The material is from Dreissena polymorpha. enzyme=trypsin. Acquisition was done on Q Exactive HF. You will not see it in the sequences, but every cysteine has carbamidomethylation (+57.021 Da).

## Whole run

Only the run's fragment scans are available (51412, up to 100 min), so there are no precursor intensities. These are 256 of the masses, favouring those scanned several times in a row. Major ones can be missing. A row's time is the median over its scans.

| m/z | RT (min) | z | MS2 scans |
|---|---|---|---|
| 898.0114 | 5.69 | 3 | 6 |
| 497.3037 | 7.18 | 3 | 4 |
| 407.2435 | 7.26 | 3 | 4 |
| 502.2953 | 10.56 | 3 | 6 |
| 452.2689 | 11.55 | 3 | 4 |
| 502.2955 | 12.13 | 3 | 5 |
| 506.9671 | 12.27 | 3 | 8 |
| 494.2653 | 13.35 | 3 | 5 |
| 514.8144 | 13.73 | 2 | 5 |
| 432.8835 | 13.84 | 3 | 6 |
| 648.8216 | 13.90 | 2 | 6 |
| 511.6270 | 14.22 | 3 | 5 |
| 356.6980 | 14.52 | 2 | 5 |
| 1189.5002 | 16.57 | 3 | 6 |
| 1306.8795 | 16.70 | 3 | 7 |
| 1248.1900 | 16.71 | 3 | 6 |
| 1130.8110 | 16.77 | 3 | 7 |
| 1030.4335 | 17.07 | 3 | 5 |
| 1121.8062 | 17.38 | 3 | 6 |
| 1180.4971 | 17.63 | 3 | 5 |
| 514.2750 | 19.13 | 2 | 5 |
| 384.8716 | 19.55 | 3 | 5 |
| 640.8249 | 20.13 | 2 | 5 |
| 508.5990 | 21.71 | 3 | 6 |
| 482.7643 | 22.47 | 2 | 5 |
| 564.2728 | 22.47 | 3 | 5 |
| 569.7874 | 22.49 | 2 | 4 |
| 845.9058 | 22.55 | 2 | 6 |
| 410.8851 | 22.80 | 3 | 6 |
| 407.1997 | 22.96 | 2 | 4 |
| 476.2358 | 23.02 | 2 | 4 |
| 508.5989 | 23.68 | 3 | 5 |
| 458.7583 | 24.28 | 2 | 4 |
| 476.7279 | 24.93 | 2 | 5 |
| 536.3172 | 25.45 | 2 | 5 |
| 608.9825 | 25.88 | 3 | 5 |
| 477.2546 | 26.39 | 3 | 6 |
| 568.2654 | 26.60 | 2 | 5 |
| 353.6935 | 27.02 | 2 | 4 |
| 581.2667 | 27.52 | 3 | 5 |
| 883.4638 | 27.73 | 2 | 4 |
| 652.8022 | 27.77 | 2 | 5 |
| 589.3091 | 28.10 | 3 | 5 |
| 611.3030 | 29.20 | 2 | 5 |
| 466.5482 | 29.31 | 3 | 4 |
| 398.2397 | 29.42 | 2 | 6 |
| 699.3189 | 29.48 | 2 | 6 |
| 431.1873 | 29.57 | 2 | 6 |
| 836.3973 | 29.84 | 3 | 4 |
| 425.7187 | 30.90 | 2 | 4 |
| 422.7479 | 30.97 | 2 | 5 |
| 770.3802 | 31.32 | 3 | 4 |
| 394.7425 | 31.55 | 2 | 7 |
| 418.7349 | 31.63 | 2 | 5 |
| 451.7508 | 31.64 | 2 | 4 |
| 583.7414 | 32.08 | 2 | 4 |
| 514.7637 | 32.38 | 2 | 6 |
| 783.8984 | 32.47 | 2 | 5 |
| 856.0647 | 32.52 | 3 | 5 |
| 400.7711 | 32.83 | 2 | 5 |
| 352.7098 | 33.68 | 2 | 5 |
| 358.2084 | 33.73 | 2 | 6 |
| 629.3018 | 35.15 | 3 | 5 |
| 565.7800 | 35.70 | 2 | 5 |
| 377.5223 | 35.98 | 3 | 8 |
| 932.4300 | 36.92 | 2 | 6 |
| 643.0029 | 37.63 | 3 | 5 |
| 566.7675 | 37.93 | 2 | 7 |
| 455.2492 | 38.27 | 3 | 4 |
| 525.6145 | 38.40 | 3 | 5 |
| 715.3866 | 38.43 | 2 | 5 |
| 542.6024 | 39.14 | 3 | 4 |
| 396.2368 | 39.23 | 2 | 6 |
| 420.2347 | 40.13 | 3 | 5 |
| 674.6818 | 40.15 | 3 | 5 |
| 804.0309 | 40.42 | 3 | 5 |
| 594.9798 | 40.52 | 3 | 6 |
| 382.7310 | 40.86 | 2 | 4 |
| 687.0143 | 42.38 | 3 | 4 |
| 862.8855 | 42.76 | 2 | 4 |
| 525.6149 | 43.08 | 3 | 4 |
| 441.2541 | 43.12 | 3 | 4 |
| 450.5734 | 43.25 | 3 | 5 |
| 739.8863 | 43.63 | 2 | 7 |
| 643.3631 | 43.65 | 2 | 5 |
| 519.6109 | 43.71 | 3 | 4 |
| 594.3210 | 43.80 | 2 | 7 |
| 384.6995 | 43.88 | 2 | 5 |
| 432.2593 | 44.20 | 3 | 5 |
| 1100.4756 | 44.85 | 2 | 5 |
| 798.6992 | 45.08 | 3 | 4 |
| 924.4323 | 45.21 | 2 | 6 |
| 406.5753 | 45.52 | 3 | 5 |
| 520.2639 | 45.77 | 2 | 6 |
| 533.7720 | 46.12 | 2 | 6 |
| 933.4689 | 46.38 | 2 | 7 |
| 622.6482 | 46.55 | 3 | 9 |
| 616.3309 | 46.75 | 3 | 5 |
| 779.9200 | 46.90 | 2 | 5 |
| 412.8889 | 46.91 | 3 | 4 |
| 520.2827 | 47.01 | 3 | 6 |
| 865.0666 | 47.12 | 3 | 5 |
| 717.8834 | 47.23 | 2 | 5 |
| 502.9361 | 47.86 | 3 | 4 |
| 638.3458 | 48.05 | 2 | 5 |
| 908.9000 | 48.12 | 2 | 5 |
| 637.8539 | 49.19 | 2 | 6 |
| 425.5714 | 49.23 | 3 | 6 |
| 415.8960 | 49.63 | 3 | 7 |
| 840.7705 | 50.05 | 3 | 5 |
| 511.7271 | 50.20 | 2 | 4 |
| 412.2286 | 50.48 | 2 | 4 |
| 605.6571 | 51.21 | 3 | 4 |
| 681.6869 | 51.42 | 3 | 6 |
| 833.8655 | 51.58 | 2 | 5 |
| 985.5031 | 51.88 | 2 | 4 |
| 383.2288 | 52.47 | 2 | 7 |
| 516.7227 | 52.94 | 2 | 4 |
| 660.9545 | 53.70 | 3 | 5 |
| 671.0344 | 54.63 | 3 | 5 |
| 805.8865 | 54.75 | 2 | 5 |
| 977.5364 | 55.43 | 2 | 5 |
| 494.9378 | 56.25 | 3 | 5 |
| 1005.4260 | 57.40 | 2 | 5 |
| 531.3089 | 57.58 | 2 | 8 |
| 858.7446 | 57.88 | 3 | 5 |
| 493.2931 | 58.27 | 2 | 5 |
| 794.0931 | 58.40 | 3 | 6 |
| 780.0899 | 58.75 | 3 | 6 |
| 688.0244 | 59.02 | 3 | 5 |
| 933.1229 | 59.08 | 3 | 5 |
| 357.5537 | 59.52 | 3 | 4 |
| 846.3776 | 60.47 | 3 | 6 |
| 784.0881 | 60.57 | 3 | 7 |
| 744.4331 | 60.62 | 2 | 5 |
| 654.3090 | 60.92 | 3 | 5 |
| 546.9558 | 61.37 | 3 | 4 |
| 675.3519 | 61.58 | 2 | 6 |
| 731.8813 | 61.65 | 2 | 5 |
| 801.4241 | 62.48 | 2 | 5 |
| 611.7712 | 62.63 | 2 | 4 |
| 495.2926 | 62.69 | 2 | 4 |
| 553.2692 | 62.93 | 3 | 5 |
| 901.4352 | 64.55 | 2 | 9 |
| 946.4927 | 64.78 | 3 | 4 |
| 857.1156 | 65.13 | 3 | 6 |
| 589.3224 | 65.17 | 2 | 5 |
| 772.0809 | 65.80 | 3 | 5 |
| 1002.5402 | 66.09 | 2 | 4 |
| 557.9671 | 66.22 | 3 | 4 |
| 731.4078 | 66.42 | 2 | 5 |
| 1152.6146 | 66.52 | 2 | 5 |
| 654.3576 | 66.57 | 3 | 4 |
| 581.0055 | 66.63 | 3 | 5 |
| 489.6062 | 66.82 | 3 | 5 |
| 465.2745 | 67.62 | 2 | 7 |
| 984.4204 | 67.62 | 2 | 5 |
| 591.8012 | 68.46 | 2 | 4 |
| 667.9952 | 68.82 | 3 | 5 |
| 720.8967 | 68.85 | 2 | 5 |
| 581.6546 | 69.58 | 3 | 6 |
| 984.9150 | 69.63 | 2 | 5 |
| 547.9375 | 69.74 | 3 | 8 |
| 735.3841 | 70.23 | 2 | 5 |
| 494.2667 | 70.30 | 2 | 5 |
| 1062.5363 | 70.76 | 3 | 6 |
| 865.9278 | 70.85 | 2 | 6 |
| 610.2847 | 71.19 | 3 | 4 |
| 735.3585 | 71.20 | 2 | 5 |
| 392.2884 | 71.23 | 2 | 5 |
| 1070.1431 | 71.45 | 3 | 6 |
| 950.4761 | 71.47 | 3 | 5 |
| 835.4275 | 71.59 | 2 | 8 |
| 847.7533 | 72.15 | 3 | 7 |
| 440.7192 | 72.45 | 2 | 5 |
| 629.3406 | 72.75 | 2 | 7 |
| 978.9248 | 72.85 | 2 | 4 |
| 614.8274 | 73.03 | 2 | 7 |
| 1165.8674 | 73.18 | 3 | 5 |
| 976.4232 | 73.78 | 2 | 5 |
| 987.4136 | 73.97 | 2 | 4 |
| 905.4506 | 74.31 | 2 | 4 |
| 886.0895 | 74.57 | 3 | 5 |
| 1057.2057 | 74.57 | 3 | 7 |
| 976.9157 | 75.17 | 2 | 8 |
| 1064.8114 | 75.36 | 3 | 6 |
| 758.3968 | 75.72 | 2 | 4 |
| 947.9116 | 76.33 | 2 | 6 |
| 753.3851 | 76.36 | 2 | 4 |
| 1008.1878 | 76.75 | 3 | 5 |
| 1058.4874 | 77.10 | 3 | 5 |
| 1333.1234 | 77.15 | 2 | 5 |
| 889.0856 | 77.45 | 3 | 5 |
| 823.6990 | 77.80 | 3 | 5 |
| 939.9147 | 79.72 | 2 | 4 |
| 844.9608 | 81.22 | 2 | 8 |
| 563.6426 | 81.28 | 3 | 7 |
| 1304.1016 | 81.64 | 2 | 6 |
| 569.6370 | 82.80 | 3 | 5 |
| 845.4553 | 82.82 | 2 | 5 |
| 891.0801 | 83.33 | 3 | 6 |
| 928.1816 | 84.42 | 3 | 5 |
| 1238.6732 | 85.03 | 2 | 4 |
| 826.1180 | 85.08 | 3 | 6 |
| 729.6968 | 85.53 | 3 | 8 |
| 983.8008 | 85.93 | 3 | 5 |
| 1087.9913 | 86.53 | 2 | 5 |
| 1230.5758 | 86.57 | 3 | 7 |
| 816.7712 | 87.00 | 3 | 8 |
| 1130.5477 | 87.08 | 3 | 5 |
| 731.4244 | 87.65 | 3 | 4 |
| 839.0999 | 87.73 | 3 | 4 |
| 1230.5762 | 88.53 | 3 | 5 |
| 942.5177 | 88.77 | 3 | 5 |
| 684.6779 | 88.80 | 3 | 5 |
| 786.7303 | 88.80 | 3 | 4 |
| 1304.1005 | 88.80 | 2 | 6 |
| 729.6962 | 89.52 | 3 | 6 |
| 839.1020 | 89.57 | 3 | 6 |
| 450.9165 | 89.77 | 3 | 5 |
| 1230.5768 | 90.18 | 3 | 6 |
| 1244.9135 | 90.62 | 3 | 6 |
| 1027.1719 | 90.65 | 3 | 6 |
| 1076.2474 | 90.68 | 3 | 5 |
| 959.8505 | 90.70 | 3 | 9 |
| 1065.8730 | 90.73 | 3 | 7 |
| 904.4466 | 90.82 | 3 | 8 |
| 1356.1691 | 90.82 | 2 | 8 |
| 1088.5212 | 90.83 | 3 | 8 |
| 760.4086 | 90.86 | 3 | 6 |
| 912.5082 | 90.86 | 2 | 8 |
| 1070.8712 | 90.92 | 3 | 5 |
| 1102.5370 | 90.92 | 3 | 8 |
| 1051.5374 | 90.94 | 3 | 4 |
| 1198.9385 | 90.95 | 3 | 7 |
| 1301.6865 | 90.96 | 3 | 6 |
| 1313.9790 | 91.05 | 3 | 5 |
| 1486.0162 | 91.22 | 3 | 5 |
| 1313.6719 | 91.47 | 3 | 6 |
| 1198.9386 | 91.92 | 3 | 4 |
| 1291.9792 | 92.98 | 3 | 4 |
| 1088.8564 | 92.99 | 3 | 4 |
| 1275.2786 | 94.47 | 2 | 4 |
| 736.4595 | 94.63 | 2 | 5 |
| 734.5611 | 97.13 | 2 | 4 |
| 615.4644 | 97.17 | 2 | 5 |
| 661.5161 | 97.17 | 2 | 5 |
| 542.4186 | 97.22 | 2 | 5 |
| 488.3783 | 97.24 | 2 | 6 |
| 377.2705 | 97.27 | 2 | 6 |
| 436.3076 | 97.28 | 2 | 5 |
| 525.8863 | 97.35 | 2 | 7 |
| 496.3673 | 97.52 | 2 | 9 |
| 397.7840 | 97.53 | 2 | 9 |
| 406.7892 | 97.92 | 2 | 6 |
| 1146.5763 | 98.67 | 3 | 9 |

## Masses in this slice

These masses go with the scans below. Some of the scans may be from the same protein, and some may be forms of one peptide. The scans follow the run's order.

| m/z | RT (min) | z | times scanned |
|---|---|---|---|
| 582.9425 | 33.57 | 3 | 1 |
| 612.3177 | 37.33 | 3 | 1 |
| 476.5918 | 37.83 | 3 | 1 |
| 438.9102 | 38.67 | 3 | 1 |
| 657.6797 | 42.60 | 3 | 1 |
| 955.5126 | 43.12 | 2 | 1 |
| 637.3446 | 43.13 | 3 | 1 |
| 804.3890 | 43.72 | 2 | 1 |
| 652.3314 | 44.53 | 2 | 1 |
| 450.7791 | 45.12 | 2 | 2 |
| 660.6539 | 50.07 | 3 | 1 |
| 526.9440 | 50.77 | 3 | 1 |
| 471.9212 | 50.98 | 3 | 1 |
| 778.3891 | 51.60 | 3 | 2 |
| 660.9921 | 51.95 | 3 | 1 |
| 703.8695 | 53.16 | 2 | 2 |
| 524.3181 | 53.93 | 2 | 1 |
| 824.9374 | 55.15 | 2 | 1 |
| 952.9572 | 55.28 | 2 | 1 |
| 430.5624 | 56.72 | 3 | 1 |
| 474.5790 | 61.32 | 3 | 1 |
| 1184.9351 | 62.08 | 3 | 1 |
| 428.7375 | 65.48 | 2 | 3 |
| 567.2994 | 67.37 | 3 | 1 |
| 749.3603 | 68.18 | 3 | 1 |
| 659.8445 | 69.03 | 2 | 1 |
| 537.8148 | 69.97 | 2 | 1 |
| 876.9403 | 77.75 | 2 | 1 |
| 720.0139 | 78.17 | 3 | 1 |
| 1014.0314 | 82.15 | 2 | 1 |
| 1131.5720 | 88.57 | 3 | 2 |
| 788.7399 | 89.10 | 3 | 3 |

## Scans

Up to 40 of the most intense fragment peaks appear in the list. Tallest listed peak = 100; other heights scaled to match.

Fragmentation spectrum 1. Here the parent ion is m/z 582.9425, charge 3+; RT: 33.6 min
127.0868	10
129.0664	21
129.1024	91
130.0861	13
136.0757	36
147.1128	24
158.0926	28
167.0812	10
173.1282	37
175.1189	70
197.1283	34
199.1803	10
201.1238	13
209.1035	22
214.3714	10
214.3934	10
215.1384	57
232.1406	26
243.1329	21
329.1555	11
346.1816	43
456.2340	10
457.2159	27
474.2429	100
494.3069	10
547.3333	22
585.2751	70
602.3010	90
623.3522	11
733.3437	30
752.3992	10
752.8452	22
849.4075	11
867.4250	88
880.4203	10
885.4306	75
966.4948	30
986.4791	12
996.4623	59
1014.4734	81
Likeliest peptide: ELLREEDEMQQNGR
Assignment confidence: 99%
Peak annotations:
474.2429	y4
602.3010	y5
867.4250	b7-H2O
1014.4734	b8
885.4306	b7
175.1189	y1
585.2751	y5-NH3
996.4623	b8-H2O
215.1384	a2
346.1816	y3
733.3437	y6
158.0926	y1-NH3
457.2159	y4-NH3
232.1406	y2
752.8452	y12^2
243.1329	b2
986.4791	a8
329.1555	y3-NH3
623.3522	b5-H2O
494.3069	b4-H2O
752.3992	b6-H2O
456.2340	y4-H2O

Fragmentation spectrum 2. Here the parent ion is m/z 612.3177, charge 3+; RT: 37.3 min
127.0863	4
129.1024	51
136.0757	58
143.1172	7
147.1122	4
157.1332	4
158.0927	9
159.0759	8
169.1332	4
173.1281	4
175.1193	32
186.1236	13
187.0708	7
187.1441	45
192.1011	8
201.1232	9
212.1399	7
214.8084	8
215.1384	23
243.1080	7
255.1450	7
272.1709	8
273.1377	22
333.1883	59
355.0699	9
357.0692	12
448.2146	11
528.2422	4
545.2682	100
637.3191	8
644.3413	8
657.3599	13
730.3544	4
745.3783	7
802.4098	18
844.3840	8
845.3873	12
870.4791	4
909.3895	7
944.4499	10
Likeliest peptide: VKNQLTGEYGTVPDTGR
Assignment confidence: 99%
Peak annotations:
545.2682	y5
333.1883	y3
136.0757	imm Y
187.1441	internal LT-CO
175.1193	y1
215.1384	internal LT
273.1377	y5^2
802.4098	y8
448.2146	y4
158.0927	y1-NH3
201.1232	internal TV
159.0759	internal TG
644.3413	y6
637.3191	b12-NH3^2
243.1080	internal NQ
187.0708	internal GE
745.3783	y7
173.1281	internal TV-CO
528.2422	y5-NH3

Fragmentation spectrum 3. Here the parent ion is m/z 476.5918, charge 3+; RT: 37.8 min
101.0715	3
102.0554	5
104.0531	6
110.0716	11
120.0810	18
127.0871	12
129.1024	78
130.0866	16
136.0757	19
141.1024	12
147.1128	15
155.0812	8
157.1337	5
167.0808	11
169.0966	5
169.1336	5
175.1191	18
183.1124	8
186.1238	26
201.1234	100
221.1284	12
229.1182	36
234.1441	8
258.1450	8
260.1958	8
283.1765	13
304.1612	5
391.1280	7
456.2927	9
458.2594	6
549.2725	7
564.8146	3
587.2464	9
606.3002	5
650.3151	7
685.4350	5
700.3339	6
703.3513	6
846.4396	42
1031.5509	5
Likeliest peptide: DLAPGKPVTCEIK
Assignment confidence: 99%
Peak annotations:
201.1234	a2
129.1024	y1-H2O
846.4396	y7
229.1182	b2
186.1238	internal GK
130.0866	y1-NH3
147.1128	y1
283.1765	internal PGK
127.0871	internal PG-CO
141.1024	internal AP-CO
587.2464	internal PVTCE
260.1958	y2
155.0812	internal PG
650.3151	y5
391.1280	internal TCE
549.2725	y4
700.3339	internal PVTCEI
1031.5509	y9
102.0554	imm E
169.0966	internal AP
564.8146	y10^2

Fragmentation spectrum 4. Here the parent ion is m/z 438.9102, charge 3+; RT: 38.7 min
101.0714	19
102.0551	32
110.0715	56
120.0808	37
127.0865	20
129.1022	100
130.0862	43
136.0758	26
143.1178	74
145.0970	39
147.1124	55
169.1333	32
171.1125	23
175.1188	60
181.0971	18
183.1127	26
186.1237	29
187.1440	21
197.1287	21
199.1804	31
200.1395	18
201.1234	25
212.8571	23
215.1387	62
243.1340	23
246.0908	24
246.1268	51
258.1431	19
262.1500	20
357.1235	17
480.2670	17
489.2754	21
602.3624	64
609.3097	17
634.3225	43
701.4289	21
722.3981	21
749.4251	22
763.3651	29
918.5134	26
Likeliest peptide: AVEPPVLEHAPR
Assignment confidence: 99%
Peak annotations:
143.1178	a2
175.1188	y1
110.0715	imm H
102.0551	imm E
918.5134	y8
171.1125	b2
722.3981	y6
609.3097	y5
480.2670	y4

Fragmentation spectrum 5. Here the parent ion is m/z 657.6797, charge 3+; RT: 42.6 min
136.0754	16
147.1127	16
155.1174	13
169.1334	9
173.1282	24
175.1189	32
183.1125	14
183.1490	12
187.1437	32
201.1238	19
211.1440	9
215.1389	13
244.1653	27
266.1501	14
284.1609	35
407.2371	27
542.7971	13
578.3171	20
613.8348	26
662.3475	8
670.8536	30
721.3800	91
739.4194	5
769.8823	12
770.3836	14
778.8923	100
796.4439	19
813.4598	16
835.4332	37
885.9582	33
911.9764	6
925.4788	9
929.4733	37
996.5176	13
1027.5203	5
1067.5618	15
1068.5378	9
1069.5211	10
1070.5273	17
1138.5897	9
Likeliest peptide: LSTLDTNAAAAEGPQLSRR
Assignment confidence: 99%
Peak annotations:
778.8923	y15^2
721.3800	y14^2
835.4332	y16^2
929.4733	y18^2
284.1609	b3-H2O
885.9582	y17^2
175.1189	y1
187.1437	internal TL-CO
670.8536	y13^2
407.2371	y7^2
613.8348	y12^2
173.1282	a2
578.3171	y11^2
796.4439	y7-NH3
201.1238	b2
813.4598	y7
1067.5618	y10-NH3
770.3836	y15-NH3^2
183.1125	b2-H2O
542.7971	y10^2
996.5176	y9-NH3
215.1389	internal TL
769.8823	y15-H2O^2
1138.5897	y11-NH3
925.4788	y8-NH3
662.3475	y13-NH3^2
739.4194	y6-NH3

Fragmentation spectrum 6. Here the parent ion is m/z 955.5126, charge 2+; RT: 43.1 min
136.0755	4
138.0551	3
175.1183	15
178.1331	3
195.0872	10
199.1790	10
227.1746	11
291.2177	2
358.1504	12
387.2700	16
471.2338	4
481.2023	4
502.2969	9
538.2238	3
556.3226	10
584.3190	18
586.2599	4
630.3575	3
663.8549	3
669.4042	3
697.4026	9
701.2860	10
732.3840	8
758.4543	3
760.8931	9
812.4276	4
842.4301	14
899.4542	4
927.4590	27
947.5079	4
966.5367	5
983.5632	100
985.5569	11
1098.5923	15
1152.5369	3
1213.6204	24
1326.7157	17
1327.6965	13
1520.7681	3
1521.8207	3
Likeliest peptide: ILYGHLDDPQKQDIVR
Assignment confidence: 99%
Peak annotations:
983.5632	y8
927.4590	b8
1213.6204	y10
584.3190	b5
1326.7157	y11
387.2700	y3
1098.5923	y9
175.1183	y1
842.4301	y14^2
358.1504	internal YGH
227.1746	b2
556.3226	a5
195.0872	internal GH
199.1790	a2
502.2969	y4
697.4026	b6
760.8931	y13^2
732.3840	y12^2
966.5367	y8-NH3
136.0755	imm Y
481.2023	internal HLDD
812.4276	b7
471.2338	internal LYGH
630.3575	y5
1520.7681	y13
669.4042	a6
758.4543	y6
663.8549	y11^2

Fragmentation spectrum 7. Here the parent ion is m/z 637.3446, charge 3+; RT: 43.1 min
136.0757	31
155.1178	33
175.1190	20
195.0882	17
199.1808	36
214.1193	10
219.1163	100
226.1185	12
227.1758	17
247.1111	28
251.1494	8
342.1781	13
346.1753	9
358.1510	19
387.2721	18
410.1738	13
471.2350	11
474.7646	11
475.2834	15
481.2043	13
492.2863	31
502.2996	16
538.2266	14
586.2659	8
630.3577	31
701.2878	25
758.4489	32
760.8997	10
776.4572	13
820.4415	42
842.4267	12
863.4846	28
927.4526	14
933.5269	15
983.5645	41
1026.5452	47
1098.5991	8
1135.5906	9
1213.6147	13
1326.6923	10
Same neutral mass as scan 6, in a different charge state and at about the same time. The peaks in common include that scan's y5, y6, y8, y9, y10, y11, y13^2 and y14^2.
Likeliest peptide: ILYGHLDDPQKQDIVR
Assignment confidence: 99%
Peak annotations:
983.5645	y8
199.1808	a2
758.4489	y6
136.0757	imm Y
630.3577	y5
492.2863	y8^2
175.1190	y1
358.1510	internal YGH
387.2721	y3
227.1758	b2
502.2996	y4
927.4526	b8
1213.6147	y10
481.2043	internal HLDD
842.4267	y14^2
471.2350	internal LYGH
760.8997	y13^2
1326.6923	y11
1098.5991	y9
Probably mixed in: M[Oxidation]VYSSTLNTLK, charge 2, m/z 636.83; its peaks: b2 247.1111, b3 410.1738, y7 776.4572, y8 863.4846, y9 1026.5452

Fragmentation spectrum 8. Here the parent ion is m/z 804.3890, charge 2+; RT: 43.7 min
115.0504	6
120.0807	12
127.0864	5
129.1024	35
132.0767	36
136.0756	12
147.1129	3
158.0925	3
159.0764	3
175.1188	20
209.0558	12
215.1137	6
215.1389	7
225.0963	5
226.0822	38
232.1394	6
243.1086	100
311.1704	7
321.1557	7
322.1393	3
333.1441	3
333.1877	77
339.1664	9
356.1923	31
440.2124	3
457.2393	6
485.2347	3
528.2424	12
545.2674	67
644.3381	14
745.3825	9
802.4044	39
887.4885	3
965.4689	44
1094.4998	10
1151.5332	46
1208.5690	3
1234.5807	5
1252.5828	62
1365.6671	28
Relative to scan 2, this peptide measures about 227.17 Da lighter. The peaks in common include that scan's y1, y3, y5, y6, y7 and y8.
Likeliest peptide: NQLTGEYGTVPDTGR
Assignment confidence: 99%
Peak annotations:
243.1086	b2
333.1877	y3
545.2674	y5
1252.5828	y12
1151.5332	y11
965.4689	y9
802.4044	y8
226.0822	b2-NH3
356.1923	b3
1365.6671	y13
175.1188	y1
644.3381	y6
528.2424	y5-NH3
136.0756	imm Y
339.1664	b3-NH3
745.3825	y7
215.1389	internal LT
215.1137	a2
232.1394	y2
457.2393	b4
225.0963	b2-H2O
158.0925	y1-NH3
440.2124	b4-NH3
159.0764	internal TG
322.1393	internal YGT

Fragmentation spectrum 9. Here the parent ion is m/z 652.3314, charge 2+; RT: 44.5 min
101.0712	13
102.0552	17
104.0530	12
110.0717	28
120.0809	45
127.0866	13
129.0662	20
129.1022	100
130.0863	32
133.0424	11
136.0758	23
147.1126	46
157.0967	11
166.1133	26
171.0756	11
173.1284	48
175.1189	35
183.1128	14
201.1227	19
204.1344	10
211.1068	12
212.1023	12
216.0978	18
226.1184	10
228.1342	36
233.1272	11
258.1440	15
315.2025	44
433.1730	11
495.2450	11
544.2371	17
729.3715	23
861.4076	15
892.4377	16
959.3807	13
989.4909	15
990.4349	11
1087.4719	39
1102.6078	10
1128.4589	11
Likeliest peptide: LNSPYGDELPAK
Assignment confidence: 99%
Peak annotations:
129.1022	y1-H2O
147.1126	y1
315.2025	y3
228.1342	b2
130.0863	y1-NH3
729.3715	y7
136.0758	imm Y
201.1227	y2-NH3
102.0552	imm E
892.4377	y8
989.4909	y9
211.1068	b2-NH3
495.2450	y9^2
433.1730	internal PYGD

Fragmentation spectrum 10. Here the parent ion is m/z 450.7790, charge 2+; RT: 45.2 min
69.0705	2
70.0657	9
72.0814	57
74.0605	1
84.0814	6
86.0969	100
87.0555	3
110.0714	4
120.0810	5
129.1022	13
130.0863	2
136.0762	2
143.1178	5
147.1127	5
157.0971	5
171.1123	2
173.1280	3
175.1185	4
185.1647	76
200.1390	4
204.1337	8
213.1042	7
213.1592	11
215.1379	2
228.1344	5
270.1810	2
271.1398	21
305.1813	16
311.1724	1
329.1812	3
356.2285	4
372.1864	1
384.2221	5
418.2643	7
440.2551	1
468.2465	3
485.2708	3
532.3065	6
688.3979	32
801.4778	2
Likeliest peptide: VIGVNLTGK
Assignment confidence: 99%
Peak annotations:
86.0969	imm L/I
185.1647	a2
72.0814	imm V
688.3979	y7
271.1398	internal GVN
305.1813	y3
129.1022	y1-H2O
213.1592	b2
204.1337	y2
418.2643	y4
532.3065	y5
84.0814	imm K-NH3
147.1127	y1
384.2221	internal IGVN
157.0971	internal GV
143.1178	internal IG-CO
228.1344	internal NL
200.1390	internal NL-CO
87.0555	imm N
329.1812	internal NLT
801.4778	y8
130.0863	y1-NH3
270.1810	b3
171.1123	internal IG
215.1379	internal LT
74.0605	imm T
311.1724	internal NLT-H2O

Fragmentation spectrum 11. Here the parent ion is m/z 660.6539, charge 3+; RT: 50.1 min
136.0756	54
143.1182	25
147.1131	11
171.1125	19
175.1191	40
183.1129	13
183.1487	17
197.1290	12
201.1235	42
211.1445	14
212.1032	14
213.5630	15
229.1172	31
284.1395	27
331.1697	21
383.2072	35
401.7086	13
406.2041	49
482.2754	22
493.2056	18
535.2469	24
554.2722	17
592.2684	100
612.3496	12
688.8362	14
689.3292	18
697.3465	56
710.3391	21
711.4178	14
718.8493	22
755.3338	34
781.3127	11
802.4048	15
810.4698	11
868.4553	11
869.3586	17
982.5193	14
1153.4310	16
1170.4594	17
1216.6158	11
Likeliest peptide: KTPWVVVGDENYGEGSSR
Assignment confidence: 99%
Peak annotations:
592.2684	y6
136.0756	imm Y
406.2041	y4
175.1191	y1
383.2072	internal PWV
755.3338	y7
284.1395	internal PW
535.2469	y5
482.2754	internal PWVV
331.1697	y3-H2O
1170.4594	y11
1153.4310	y11-NH3
711.4178	b6
612.3496	b5

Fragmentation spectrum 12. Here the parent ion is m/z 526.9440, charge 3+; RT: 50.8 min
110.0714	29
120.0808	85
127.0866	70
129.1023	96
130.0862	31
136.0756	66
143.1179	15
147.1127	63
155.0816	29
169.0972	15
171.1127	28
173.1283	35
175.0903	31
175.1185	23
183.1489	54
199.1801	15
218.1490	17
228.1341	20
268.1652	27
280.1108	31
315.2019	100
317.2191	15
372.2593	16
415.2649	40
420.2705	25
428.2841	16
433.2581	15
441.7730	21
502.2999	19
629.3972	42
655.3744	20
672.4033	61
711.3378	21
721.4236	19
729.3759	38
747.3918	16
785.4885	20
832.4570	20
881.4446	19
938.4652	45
Compared with scan 9, this peptide measures about 275.16 Da heavier. The peaks in common include that scan's y1, y3 and y7.
Likeliest peptide: FKLNSPYGDELPAK
Assignment confidence: 90%
Peak annotations:
315.2019	y3
129.1023	y1-H2O
120.0808	imm F
136.0756	imm Y
147.1127	y1
729.3759	y7
130.0862	y1-NH3
218.1490	y2
428.2841	y4

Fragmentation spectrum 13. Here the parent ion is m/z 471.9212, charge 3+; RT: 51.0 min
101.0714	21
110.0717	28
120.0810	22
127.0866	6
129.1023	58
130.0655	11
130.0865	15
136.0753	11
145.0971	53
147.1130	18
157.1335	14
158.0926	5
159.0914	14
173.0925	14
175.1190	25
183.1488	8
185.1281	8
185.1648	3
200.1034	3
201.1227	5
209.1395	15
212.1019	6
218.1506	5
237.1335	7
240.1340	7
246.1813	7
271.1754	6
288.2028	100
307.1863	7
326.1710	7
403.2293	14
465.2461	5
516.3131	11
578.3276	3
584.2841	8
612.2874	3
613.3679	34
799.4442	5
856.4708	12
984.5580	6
Likeliest peptide: TAQEKGWPLDIR
Assignment confidence: 99%
Peak annotations:
288.2028	y2
145.0971	a2
613.3679	y5
175.1190	y1
101.0714	imm Q
173.0925	b2
403.2293	y3
159.0914	imm W
856.4708	y7
516.3131	y4
307.1863	y5^2
326.1710	internal PLD
984.5580	y8
271.1754	y2-NH3
158.0926	y1-NH3
799.4442	y6
200.1034	internal AQ

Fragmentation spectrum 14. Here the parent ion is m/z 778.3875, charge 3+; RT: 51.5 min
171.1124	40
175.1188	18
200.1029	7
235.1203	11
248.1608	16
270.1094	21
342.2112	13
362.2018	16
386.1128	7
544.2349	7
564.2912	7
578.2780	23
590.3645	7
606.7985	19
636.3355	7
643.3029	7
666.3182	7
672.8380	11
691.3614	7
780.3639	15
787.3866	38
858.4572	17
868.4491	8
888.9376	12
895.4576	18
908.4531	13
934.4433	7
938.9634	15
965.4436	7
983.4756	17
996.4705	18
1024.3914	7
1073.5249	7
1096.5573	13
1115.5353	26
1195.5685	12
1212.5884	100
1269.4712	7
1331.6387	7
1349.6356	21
Likeliest peptide: VAM[Oxidation]SLLEPDQHIDYDKISSR
Assignment confidence: 90%
Peak annotations:
171.1124	b2
787.3866	y13^2
175.1188	y1
983.4756	y8
908.4531	y15^2
1096.5573	y9
672.8380	y11-NH3^2
868.4491	y7
590.3645	y5
1073.5249	y18-NH3^2

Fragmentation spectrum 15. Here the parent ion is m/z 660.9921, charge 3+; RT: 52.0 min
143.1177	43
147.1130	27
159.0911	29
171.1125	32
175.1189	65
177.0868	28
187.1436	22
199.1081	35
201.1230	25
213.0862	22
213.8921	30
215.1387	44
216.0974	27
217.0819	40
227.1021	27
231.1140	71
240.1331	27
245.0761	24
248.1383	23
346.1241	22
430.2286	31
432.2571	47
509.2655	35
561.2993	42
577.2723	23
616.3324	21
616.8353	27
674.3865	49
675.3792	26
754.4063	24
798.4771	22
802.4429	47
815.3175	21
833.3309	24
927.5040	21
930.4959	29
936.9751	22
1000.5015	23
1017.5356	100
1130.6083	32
Likeliest peptide: QFTDEETLSQQLEKER
Assignment confidence: 99%
Peak annotations:
1017.5356	y8
175.1189	y1
674.3865	y5
802.4429	y6
432.2571	y3
215.1387	internal TL
561.2993	y4
217.0819	internal TD
509.2655	y8^2
1130.6083	y9
430.2286	internal TLSQ
930.4959	y7
616.8353	y10^2 isotope
216.0974	internal SQ
201.1230	internal LS
833.3309	b7-H2O
245.0761	internal DE
248.1383	a2
1000.5015	y8-NH3
187.1436	internal TL-CO
346.1241	internal TDE
616.3324	y10^2

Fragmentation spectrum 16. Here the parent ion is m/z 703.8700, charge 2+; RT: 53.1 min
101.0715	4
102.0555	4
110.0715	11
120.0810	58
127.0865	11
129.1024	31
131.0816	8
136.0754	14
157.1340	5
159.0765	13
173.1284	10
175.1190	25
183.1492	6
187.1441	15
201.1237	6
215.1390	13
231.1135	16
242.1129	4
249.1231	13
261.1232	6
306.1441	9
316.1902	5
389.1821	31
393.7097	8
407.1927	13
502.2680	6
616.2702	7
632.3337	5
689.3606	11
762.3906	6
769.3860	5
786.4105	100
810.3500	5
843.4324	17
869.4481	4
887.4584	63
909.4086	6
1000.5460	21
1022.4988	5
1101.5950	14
Likeliest peptide: SAFTITPGSEQIR
Assignment confidence: 99%
Peak annotations:
786.4105	y7
887.4584	y8
120.0810	imm F
389.1821	b4-H2O
175.1190	y1
1000.5460	y9
231.1135	internal FT-H2O
187.1441	internal TI-CO
1101.5950	y10
249.1231	internal FT
407.1927	b4
159.0765	b2
215.1390	internal TI
689.3606	y6
306.1441	b3
393.7097	y7^2
131.0816	a2
502.2680	b5-H2O
769.3860	y7-NH3
632.3337	y5
242.1129	internal PGS
101.0715	imm Q
869.4481	y8-H2O
102.0555	imm E

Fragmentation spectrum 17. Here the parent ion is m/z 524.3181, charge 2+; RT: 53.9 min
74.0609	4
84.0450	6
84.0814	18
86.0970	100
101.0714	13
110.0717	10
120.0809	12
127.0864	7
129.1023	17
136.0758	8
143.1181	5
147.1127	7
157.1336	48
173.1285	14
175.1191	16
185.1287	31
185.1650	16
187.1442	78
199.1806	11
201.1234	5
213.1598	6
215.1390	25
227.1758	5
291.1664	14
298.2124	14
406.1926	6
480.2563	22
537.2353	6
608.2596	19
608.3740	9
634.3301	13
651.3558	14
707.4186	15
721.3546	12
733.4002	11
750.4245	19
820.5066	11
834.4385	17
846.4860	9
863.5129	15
Likeliest peptide: AIIVK[Carbamyl]SFAR
Assignment confidence: 90%
Peak annotations:
86.0970	imm L/I
157.1336	a2
185.1287	b2
480.2563	y4
750.4245	y6
175.1191	y1
185.1650	internal IV-CO
863.5129	y7
651.3558	y5
298.2124	b3
634.3301	y5-NH3
120.0809	imm F
733.4002	y6-NH3
199.1806	internal II-CO
846.4860	y7-NH3
213.1598	internal IV
227.1758	internal II

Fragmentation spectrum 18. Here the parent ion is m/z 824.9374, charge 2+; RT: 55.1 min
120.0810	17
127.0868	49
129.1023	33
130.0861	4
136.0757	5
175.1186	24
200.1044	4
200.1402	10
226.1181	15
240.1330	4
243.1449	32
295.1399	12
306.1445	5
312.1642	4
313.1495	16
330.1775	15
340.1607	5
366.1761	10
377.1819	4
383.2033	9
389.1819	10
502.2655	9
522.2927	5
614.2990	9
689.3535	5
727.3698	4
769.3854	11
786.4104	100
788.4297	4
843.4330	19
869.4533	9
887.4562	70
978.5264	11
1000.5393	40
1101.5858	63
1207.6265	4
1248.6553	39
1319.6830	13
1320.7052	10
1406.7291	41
Against scan 16, the neutral mass is about 242.13 Da heavier. Shared peaks include that scan's y1, y6, y7, y8, y9 and y10.
Likeliest peptide: AK[Carbamyl]SAFTITPGSEQIR
Assignment confidence: 85%
Lower-ranked matches: [Carbamyl]-AKSAFTITPGSEQIR (5%)
Peak annotations for the first candidate:
786.4104	y7
887.4562	y8
1101.5858	y10
1406.7291	y13
1000.5393	y9
1248.6553	y11
243.1449	b2
175.1186	y1
120.0810	imm F
313.1495	b3-NH3
226.1181	b2-NH3
330.1775	b3
1319.6830	y12
769.3854	y7-NH3
383.2033	b4-H2O
869.4533	y8-H2O
306.1445	internal SAF
689.3535	y6
312.1642	b3-H2O

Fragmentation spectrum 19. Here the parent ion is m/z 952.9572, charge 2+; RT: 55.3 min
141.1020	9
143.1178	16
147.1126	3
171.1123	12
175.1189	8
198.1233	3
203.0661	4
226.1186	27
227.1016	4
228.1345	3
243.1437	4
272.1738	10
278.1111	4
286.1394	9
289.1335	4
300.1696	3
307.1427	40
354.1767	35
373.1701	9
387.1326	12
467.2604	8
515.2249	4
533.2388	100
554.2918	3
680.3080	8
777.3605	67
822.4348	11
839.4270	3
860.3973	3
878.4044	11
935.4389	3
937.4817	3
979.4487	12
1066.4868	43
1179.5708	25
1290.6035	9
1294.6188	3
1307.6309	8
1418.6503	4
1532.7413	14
Likeliest peptide: AVDSPQQLSTTPFPECK
Assignment confidence: 99%
Peak annotations:
533.2388	y4
777.3605	y6
1066.4868	y9
307.1427	y2
354.1767	internal PQQ
226.1186	internal PQ
1179.5708	y10
143.1178	a2
1532.7413	y13
387.1326	internal PEC
171.1123	b2
979.4487	y8
878.4044	y7
1290.6035	y11-NH3
373.1701	b4
286.1394	b3
1307.6309	y11
467.2604	internal PQQL
680.3080	y5
1418.6503	y12-NH3
203.0661	internal DS
515.2249	y4-H2O
289.1335	y2-H2O
227.1016	internal PE
860.3973	y7-H2O
198.1233	internal PQ-CO
554.2918	internal PQQLS
839.4270	b8
147.1126	y1

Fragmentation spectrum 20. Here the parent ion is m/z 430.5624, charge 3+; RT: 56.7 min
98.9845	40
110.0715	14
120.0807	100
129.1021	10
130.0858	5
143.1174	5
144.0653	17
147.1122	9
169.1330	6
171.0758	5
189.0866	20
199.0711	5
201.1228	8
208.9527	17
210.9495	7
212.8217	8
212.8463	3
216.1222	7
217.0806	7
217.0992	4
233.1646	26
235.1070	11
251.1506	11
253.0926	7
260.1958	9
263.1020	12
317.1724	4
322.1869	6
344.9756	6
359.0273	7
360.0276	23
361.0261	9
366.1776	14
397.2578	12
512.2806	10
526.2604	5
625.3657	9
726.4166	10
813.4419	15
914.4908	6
Likeliest peptide: LFDTSTLDHLK
Assignment confidence: 99%
Peak annotations:
120.0807	imm F
233.1646	a2
189.0866	internal TS
813.4419	y7
110.0715	imm H
366.1776	internal LDH
397.2578	y3
263.1020	internal FD
235.1070	internal FD-CO
251.1506	internal HL
726.4166	y6
512.2806	y4
129.1021	y1-H2O
147.1122	y1
260.1958	y2
625.3657	y5
253.0926	internal DH
217.0806	internal DT
914.4908	y8
199.0711	internal DT-H2O
171.0758	internal TS-H2O
130.0858	y1-NH3

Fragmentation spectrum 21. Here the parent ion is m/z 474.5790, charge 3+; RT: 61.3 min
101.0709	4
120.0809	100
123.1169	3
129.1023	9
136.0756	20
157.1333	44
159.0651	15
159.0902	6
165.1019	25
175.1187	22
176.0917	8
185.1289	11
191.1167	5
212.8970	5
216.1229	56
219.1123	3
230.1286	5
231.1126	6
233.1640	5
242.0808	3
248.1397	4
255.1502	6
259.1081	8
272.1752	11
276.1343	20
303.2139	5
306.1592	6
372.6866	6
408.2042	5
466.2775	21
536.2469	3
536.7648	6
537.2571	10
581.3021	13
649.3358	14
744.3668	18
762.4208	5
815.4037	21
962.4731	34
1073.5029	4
Likeliest peptide: ALFQFAYDYKR
Assignment confidence: 99%
Peak annotations:
120.0809	imm F
157.1333	a2
962.4731	y7
175.1187	y1
815.4037	y6
466.2775	y3
276.1343	internal FQ
136.0756	imm Y
744.3668	y5
581.3021	y4
185.1289	b2
537.2571	y8-NH3^2
372.6866	y5^2
536.7648	y8-H2O^2
191.1167	internal FA-CO
408.2042	y6^2
303.2139	y2
1073.5029	y8-NH3
248.1397	internal FQ-CO
101.0709	imm Q
219.1123	internal FA

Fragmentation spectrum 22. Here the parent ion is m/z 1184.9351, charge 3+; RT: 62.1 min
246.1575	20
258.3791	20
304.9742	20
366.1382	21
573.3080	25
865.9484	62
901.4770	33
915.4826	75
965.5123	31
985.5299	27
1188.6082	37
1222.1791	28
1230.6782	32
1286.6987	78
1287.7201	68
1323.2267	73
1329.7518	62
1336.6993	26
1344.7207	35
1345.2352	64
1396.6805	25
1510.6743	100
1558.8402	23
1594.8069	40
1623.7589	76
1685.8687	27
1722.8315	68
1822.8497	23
Likeliest peptide: TERPVNSAALSPLQEHVVLGGGQEAMEVTTSSTR as its M+1 isotope
Assignment confidence: 60%
Peak annotations:
1510.6743	y15
1623.7589	y16
915.4826	b17^2
1722.8315	y17
865.9484	b16^2
1336.6993	b13

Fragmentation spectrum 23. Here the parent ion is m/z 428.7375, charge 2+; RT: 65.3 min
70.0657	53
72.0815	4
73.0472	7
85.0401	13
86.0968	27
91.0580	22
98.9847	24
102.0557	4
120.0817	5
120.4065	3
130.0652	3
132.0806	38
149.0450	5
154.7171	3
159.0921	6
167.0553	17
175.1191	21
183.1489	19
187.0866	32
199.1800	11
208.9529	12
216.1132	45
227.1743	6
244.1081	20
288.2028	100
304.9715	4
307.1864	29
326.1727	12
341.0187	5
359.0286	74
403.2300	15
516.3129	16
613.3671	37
Against scan 13, the neutral mass is about 557.28 Da lighter. Shared peaks include that scan's y1, y2, y3, y4, y5 and y5^2.
Likeliest peptide: GWPLDIR
Assignment confidence: 99%
Peak annotations:
288.2028	y2
70.0657	imm P
216.1132	a2
613.3671	y5
307.1864	y5^2
86.0968	imm L/I
175.1191	y1
244.1081	b2
516.3129	y4
403.2300	y3
326.1727	internal PLD
159.0921	imm W

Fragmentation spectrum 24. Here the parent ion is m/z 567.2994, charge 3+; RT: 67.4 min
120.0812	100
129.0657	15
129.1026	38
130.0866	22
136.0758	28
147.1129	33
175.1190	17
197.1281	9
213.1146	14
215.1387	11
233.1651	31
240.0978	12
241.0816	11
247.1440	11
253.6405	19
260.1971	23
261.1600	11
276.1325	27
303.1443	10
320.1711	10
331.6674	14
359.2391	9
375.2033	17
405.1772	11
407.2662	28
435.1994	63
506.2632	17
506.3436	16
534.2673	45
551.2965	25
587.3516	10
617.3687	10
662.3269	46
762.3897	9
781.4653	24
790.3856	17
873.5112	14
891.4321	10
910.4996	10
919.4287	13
Likeliest peptide: YRDVQQEFQVFLK
Assignment confidence: 99%
Peak annotations:
120.0812	imm F
435.1994	b3
662.3269	b5
534.2673	b4
129.1026	y1-H2O
147.1129	y1
233.1651	internal FL-CO
407.2662	y3
136.0758	imm Y
276.1325	internal FQ
781.4653	y6
260.1971	y2
130.0866	y1-NH3
375.2033	internal FQV
790.3856	b6
331.6674	b5^2
919.4287	b7
261.1600	internal FL
405.1772	internal QEF
247.1440	internal VF
320.1711	b2
617.3687	y5-NH3
891.4321	a7
303.1443	b2-NH3
910.4996	y7
762.3897	a6

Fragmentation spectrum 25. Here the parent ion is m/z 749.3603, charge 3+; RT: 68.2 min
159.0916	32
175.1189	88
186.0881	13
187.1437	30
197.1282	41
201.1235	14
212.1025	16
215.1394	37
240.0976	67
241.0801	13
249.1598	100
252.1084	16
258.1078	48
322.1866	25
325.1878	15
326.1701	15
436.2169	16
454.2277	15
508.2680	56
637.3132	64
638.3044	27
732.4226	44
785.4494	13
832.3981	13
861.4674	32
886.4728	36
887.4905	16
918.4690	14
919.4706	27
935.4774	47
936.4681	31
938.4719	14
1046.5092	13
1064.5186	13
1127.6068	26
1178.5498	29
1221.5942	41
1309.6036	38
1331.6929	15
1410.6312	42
Likeliest peptide: EQITLNHTMNEGQIEWFR
Assignment confidence: 99%
Peak annotations:
175.1189	y1
240.0976	b2-H2O
637.3132	y4
508.2680	y3
258.1078	b2
935.4774	y7
1410.6312	y11
197.1282	internal IT-H2O
1309.6036	y10
215.1394	internal IT
159.0916	imm W
187.1437	internal IT-CO
1178.5498	y9
919.4706	b8-H2O
322.1866	y2
252.1084	internal NH
454.2277	b4-H2O
1046.5092	y8-H2O
186.0881	internal GQ
1064.5186	y8
241.0801	b2-NH3

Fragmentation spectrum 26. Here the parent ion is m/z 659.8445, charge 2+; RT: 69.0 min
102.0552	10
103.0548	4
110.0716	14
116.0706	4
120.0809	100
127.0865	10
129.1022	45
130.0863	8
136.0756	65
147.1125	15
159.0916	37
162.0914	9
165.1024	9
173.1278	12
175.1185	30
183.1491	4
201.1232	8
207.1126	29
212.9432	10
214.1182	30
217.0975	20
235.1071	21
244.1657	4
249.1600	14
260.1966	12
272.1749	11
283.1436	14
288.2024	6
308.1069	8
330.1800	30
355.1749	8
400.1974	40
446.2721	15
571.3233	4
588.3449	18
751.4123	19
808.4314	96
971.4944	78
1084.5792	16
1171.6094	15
Likeliest peptide: FSLYGYNSVIR
Assignment confidence: 99%
Peak annotations:
120.0809	imm F
808.4314	y7
971.4944	y8
136.0756	imm Y
330.1800	b3-H2O
175.1185	y1
207.1126	a2
235.1071	b2
217.0975	b2-H2O
751.4123	y6
588.3449	y5
1084.5792	y9
1171.6094	y10
173.1278	internal SL-CO
201.1232	internal SL
288.2024	y2
571.3233	y5-NH3

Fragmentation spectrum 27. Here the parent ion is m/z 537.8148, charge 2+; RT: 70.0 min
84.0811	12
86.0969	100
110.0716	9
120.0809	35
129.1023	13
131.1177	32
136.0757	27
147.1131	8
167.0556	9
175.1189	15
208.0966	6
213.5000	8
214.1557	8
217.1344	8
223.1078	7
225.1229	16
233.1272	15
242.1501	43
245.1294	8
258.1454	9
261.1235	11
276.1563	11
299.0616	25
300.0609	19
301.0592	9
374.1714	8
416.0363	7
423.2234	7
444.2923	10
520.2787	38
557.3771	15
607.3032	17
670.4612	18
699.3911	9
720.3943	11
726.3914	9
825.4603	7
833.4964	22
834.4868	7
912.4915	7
Likeliest peptide: LQLLSPFEK
Assignment confidence: 99%
Peak annotations:
86.0969	imm L/I
242.1501	b2
520.2787	y4
120.0809	imm F
607.3032	y5
225.1229	b2-NH3
129.1023	y1-H2O
84.0811	imm K-NH3
276.1563	y2
720.3943	y6
258.1454	y2-H2O
374.1714	internal PFE
217.1344	internal PF-CO
245.1294	internal PF
147.1131	y1
214.1557	a2
423.2234	y3

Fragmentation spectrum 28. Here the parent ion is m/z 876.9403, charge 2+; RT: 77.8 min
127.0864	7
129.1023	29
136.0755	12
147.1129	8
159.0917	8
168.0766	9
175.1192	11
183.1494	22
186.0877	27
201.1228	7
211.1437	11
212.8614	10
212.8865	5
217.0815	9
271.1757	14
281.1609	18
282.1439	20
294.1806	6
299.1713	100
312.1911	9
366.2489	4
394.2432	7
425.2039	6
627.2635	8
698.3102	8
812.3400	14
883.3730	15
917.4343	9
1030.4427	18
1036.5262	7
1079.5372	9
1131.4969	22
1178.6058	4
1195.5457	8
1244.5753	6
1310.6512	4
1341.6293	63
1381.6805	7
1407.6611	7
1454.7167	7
Likeliest peptide: QGLLPLTFANASDYDK
Assignment confidence: 99%
Peak annotations:
299.1713	b3
1341.6293	y12
129.1023	y1-H2O
186.0877	b2
1131.4969	y10
183.1494	internal LP-CO
282.1439	b3-NH3
1030.4427	y9
281.1609	b3-H2O
883.3730	y8
812.3400	y7
271.1757	a3
136.0755	imm Y
211.1437	internal LP
168.0766	b2-H2O
312.1911	internal PLT
147.1129	y1
627.2635	y5
1454.7167	y13
394.2432	b4-H2O
294.1806	internal PLT-H2O
425.2039	y3
1244.5753	y11

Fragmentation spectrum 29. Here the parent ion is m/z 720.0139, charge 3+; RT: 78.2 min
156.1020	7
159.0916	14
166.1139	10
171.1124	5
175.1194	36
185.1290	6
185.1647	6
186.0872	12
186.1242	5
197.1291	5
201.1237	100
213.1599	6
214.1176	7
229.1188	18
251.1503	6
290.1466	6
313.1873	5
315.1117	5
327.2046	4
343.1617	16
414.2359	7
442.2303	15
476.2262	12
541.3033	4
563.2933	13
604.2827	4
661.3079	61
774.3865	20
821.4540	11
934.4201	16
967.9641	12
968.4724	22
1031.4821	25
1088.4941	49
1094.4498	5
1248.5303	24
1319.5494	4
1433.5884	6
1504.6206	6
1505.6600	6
Likeliest peptide: DIGGVVLANACGPCIGQWDR
Assignment confidence: 99%
Peak annotations:
201.1237	a2
661.3079	y5
1088.4941	y9
175.1194	y1
1031.4821	y8
1248.5303	y10
774.3865	y6
229.1188	b2
343.1617	b4
934.4201	y7
442.2303	b5
159.0916	imm W
186.0872	internal AN
476.2262	y3
821.4540	b9-H2O
214.1176	internal GGV
414.2359	a5
1433.5884	y12
213.1599	internal VL
185.1647	internal VL-CO
185.1290	internal LA
290.1466	y2
1504.6206	y13
171.1124	internal IG
315.1117	internal CGP
313.1873	internal GGVV
541.3033	b6
1319.5494	y11
604.2827	y4
327.2046	internal IGGV

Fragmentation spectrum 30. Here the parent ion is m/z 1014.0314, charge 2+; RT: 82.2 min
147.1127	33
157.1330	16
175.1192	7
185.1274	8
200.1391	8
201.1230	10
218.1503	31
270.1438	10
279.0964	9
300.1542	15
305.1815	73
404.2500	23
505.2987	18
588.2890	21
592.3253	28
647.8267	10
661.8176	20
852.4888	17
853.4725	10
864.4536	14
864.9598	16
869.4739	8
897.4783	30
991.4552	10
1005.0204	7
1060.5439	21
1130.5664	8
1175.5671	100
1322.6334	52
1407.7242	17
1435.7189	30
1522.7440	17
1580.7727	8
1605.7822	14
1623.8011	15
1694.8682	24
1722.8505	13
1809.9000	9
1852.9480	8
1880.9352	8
Likeliest peptide: AIDVNREVYDFLSTVSAK
Assignment confidence: 99%
Peak annotations:
1175.5671	b10
305.1815	y3
1322.6334	b11
147.1127	y1
218.1503	y2
897.4783	b8
1435.7189	b12
592.3253	y6
1694.8682	a15
404.2500	y4
1060.5439	b9
588.2890	b10^2
661.8176	b11^2
505.2987	y5
1522.7440	b13
1407.7242	a12
852.4888	y8
864.9598	y15^2 isotope
157.1330	a2
300.1542	b3
1623.8011	b14
864.4536	y15^2
1605.7822	b14-H2O
1722.8505	b15
201.1230	y2-NH3
1809.9000	b16
279.0964	internal YD
1880.9352	b17
1130.5664	y10
1852.9480	a17
185.1274	b2
200.1391	y2-H2O
1005.0204	p-H2O^2

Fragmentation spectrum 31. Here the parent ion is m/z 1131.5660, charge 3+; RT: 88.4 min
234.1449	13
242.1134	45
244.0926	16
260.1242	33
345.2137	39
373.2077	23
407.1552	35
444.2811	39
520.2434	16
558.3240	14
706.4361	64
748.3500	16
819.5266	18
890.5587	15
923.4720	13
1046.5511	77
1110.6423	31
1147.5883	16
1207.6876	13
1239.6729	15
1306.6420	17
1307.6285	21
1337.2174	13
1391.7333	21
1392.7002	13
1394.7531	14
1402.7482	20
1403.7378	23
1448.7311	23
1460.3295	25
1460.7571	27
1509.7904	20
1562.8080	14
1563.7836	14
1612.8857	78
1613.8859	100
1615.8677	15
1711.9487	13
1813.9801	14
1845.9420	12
Likeliest peptide: YDQIIDIN[Deamidated]LDTLEPSVNGPFTPDLYNPISK
Assignment confidence: 65%
Lower-ranked matches: YDQIIDINLDTLEPSVNGPFTPDLYNPISK as its M+1 isotope (20%)
Peak annotations for the first candidate:
1046.5511	y9
444.2811	y4
407.1552	b3
1448.7311	y13
1391.7333	y12
520.2434	b4
1147.5883	y10
748.3500	b6
558.3240	y5
923.4720	y17^2
234.1449	y2
1845.9420	y17

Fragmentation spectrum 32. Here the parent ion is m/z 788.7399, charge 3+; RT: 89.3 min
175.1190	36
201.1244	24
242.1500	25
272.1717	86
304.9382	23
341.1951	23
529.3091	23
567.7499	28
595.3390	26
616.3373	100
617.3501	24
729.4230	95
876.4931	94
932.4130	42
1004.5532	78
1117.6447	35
Likeliest peptide: VAM[Oxidation]QDATAQMALLQFISSGLPR
Assignment confidence: 75%
Lower-ranked matches: VAMQDATAQM[Oxidation]ALLQFISSGLPR (10%)
Peak annotations for the first candidate:
616.3373	y6
729.4230	y7
876.4931	y8
272.1717	y2
1004.5532	y9
932.4130	b9
175.1190	y1
1117.6447	y10
242.1500	internal LQ
201.1244	internal IS
529.3091	y5

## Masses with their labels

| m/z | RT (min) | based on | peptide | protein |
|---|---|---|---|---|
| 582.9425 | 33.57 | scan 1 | ELLREEDEMQQNGR | long-chain-fatty-acid--CoA ligase (A0A9D4GAP9) |
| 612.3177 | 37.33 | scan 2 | VKNQLTGEYGTVPDTGR | Aconitate hydratase, mitochondrial (A0A9D4RML8) |
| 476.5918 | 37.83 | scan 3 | DLAPGKPVTCEIK | Aconitate hydratase, mitochondrial (A0A9D4RML8) |
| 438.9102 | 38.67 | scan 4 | AVEPPVLEHAPR | Uncharacterized protein (A0A9D4EYD0) |
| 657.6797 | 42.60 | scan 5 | LSTLDTNAAAAEGPQLSRR | Casein kinase substrate phosphoprotein PP28 domain-containing protein (A0A9D4RKM8) |
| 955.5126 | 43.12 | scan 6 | ILYGHLDDPQKQDIVR | Aconitate hydratase, mitochondrial (A0A9D4RML8) |
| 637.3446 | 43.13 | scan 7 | ILYGHLDDPQKQDIVR | Aconitate hydratase, mitochondrial (A0A9D4RML8) |
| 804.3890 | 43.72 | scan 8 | NQLTGEYGTVPDTGR | Aconitate hydratase, mitochondrial (A0A9D4RML8) |
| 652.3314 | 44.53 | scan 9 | LNSPYGDELPAK | Aconitate hydratase, mitochondrial (A0A9D4RML8) |
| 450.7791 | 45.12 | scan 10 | VIGVNLTGK | Aconitate hydratase, mitochondrial (A0A9D4RML8) |
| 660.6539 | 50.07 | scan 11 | KTPWVVVGDENYGEGSSR | Aconitate hydratase, mitochondrial (A0A9D4RML8) |
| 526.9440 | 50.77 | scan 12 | FKLNSPYGDELPAK | Aconitate hydratase, mitochondrial (A0A9D4RML8) |
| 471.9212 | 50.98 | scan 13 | TAQEKGWPLDIR | Aconitate hydratase, mitochondrial (A0A9D4RML8) |
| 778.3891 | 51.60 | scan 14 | VAM[Oxidation]SLLEPDQHIDYDKISSR | Aconitate hydratase, mitochondrial (A0A9D4RML8) |
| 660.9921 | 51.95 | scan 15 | QFTDEETLSQQLEKER | Casein kinase substrate phosphoprotein PP28 domain-containing protein (A0A9D4RKM8) |
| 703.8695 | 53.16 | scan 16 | SAFTITPGSEQIR | Aconitate hydratase, mitochondrial (A0A9D4RML8) |
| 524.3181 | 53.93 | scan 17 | AIIVK[Carbamyl]SFAR | Aconitate hydratase, mitochondrial (A0A9D4RML8) |
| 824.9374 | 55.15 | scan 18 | AK[Carbamyl]SAFTITPGSEQIR (site uncertain) | Aconitate hydratase, mitochondrial (A0A9D4RML8) |
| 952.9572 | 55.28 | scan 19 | AVDSPQQLSTTPFPECK | long-chain-fatty-acid--CoA ligase (A0A9D4GAP9) |
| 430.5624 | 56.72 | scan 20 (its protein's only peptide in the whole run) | LFDTSTLDHLK | Eukaryotic translation initiation factor 3 subunit I (A0A9D4HBJ0) (rests on one peptide) |
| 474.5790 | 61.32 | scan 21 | ALFQFAYDYKR | long-chain-fatty-acid--CoA ligase (A0A9D4GAP9) |
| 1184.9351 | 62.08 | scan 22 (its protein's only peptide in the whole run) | TERPVNSAALSPLQEHVVLGGGQEAMEVTTSSTR as its M+1 isotope (uncertain) | Eukaryotic translation initiation factor 3 subunit I (A0A9D4HBJ0), if the peptide is right (rests on one peptide) |
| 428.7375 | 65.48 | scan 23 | GWPLDIR | Aconitate hydratase, mitochondrial (A0A9D4RML8) |
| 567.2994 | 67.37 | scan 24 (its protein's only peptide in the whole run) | YRDVQQEFQVFLK | Uncharacterized protein (A0A9D4N5X2) (rests on one peptide) |
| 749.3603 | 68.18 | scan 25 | EQITLNHTMNEGQIEWFR | Aconitate hydratase, mitochondrial (A0A9D4RML8) |
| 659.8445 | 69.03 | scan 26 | FSLYGYNSVIR | Uncharacterized protein (A0A9D4EYD0) |
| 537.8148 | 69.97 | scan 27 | LQLLSPFEK | Aconitate hydratase, mitochondrial (A0A9D4RML8) |
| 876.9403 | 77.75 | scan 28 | QGLLPLTFANASDYDK | Aconitate hydratase, mitochondrial (A0A9D4RML8) |
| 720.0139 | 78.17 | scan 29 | DIGGVVLANACGPCIGQWDR | Aconitate hydratase, mitochondrial (A0A9D4RML8) |
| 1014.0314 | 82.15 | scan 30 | AIDVNREVYDFLSTVSAK | Aconitate hydratase, mitochondrial (A0A9D4RML8) |
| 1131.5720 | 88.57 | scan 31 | YDQIIDIN[Deamidated]LDTLEPSVNGPFTPDLYNPISK (uncertain) | Aconitate hydratase, mitochondrial (A0A9D4RML8) |
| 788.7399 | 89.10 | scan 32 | VAM[Oxidation]QDATAQMALLQFISSGLPR (site uncertain) | Aconitate hydratase, mitochondrial (A0A9D4RML8) |

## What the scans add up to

- Scans 1, 19 and 21: 3 peptides of long-chain-fatty-acid--CoA ligase (DPMN_141813, A0A9D4GAP9). These scans cover residues 59-75, 98-111 and 398-408 of its 711 residues.
- Scans 2, 3, 6, 7, 8, 9, 10, 11, 12, 13, 14, 16, 17, 18, 23, 25, 27, 28, 29, 30, 31 and 32: 21 peptides of Aconitate hydratase, mitochondrial (DPMN_035060, A0A9D4RML8). These scans cover residues 59-78, 96-111, 123-144, 170-187, 256-264, 361-390, 394-405, 437-451, 465-484, 549-562, 592-600, 659-675, 681-698, 712-720, 729-744, 758-770 and 777-794 of its 808 residues.
- Scans 4 and 26: 2 peptides of Uncharacterized protein (DPMN_167206, A0A9D4EYD0). These scans cover residues 112-122 and 288-299 of its 506 residues.
- Scans 5 and 15: 2 peptides of Casein kinase substrate phosphoprotein PP28 domain-containing protein (DPMN_035496, A0A9D4RKM8). These scans cover residues 19-34 and 108-126 of its 187 residues.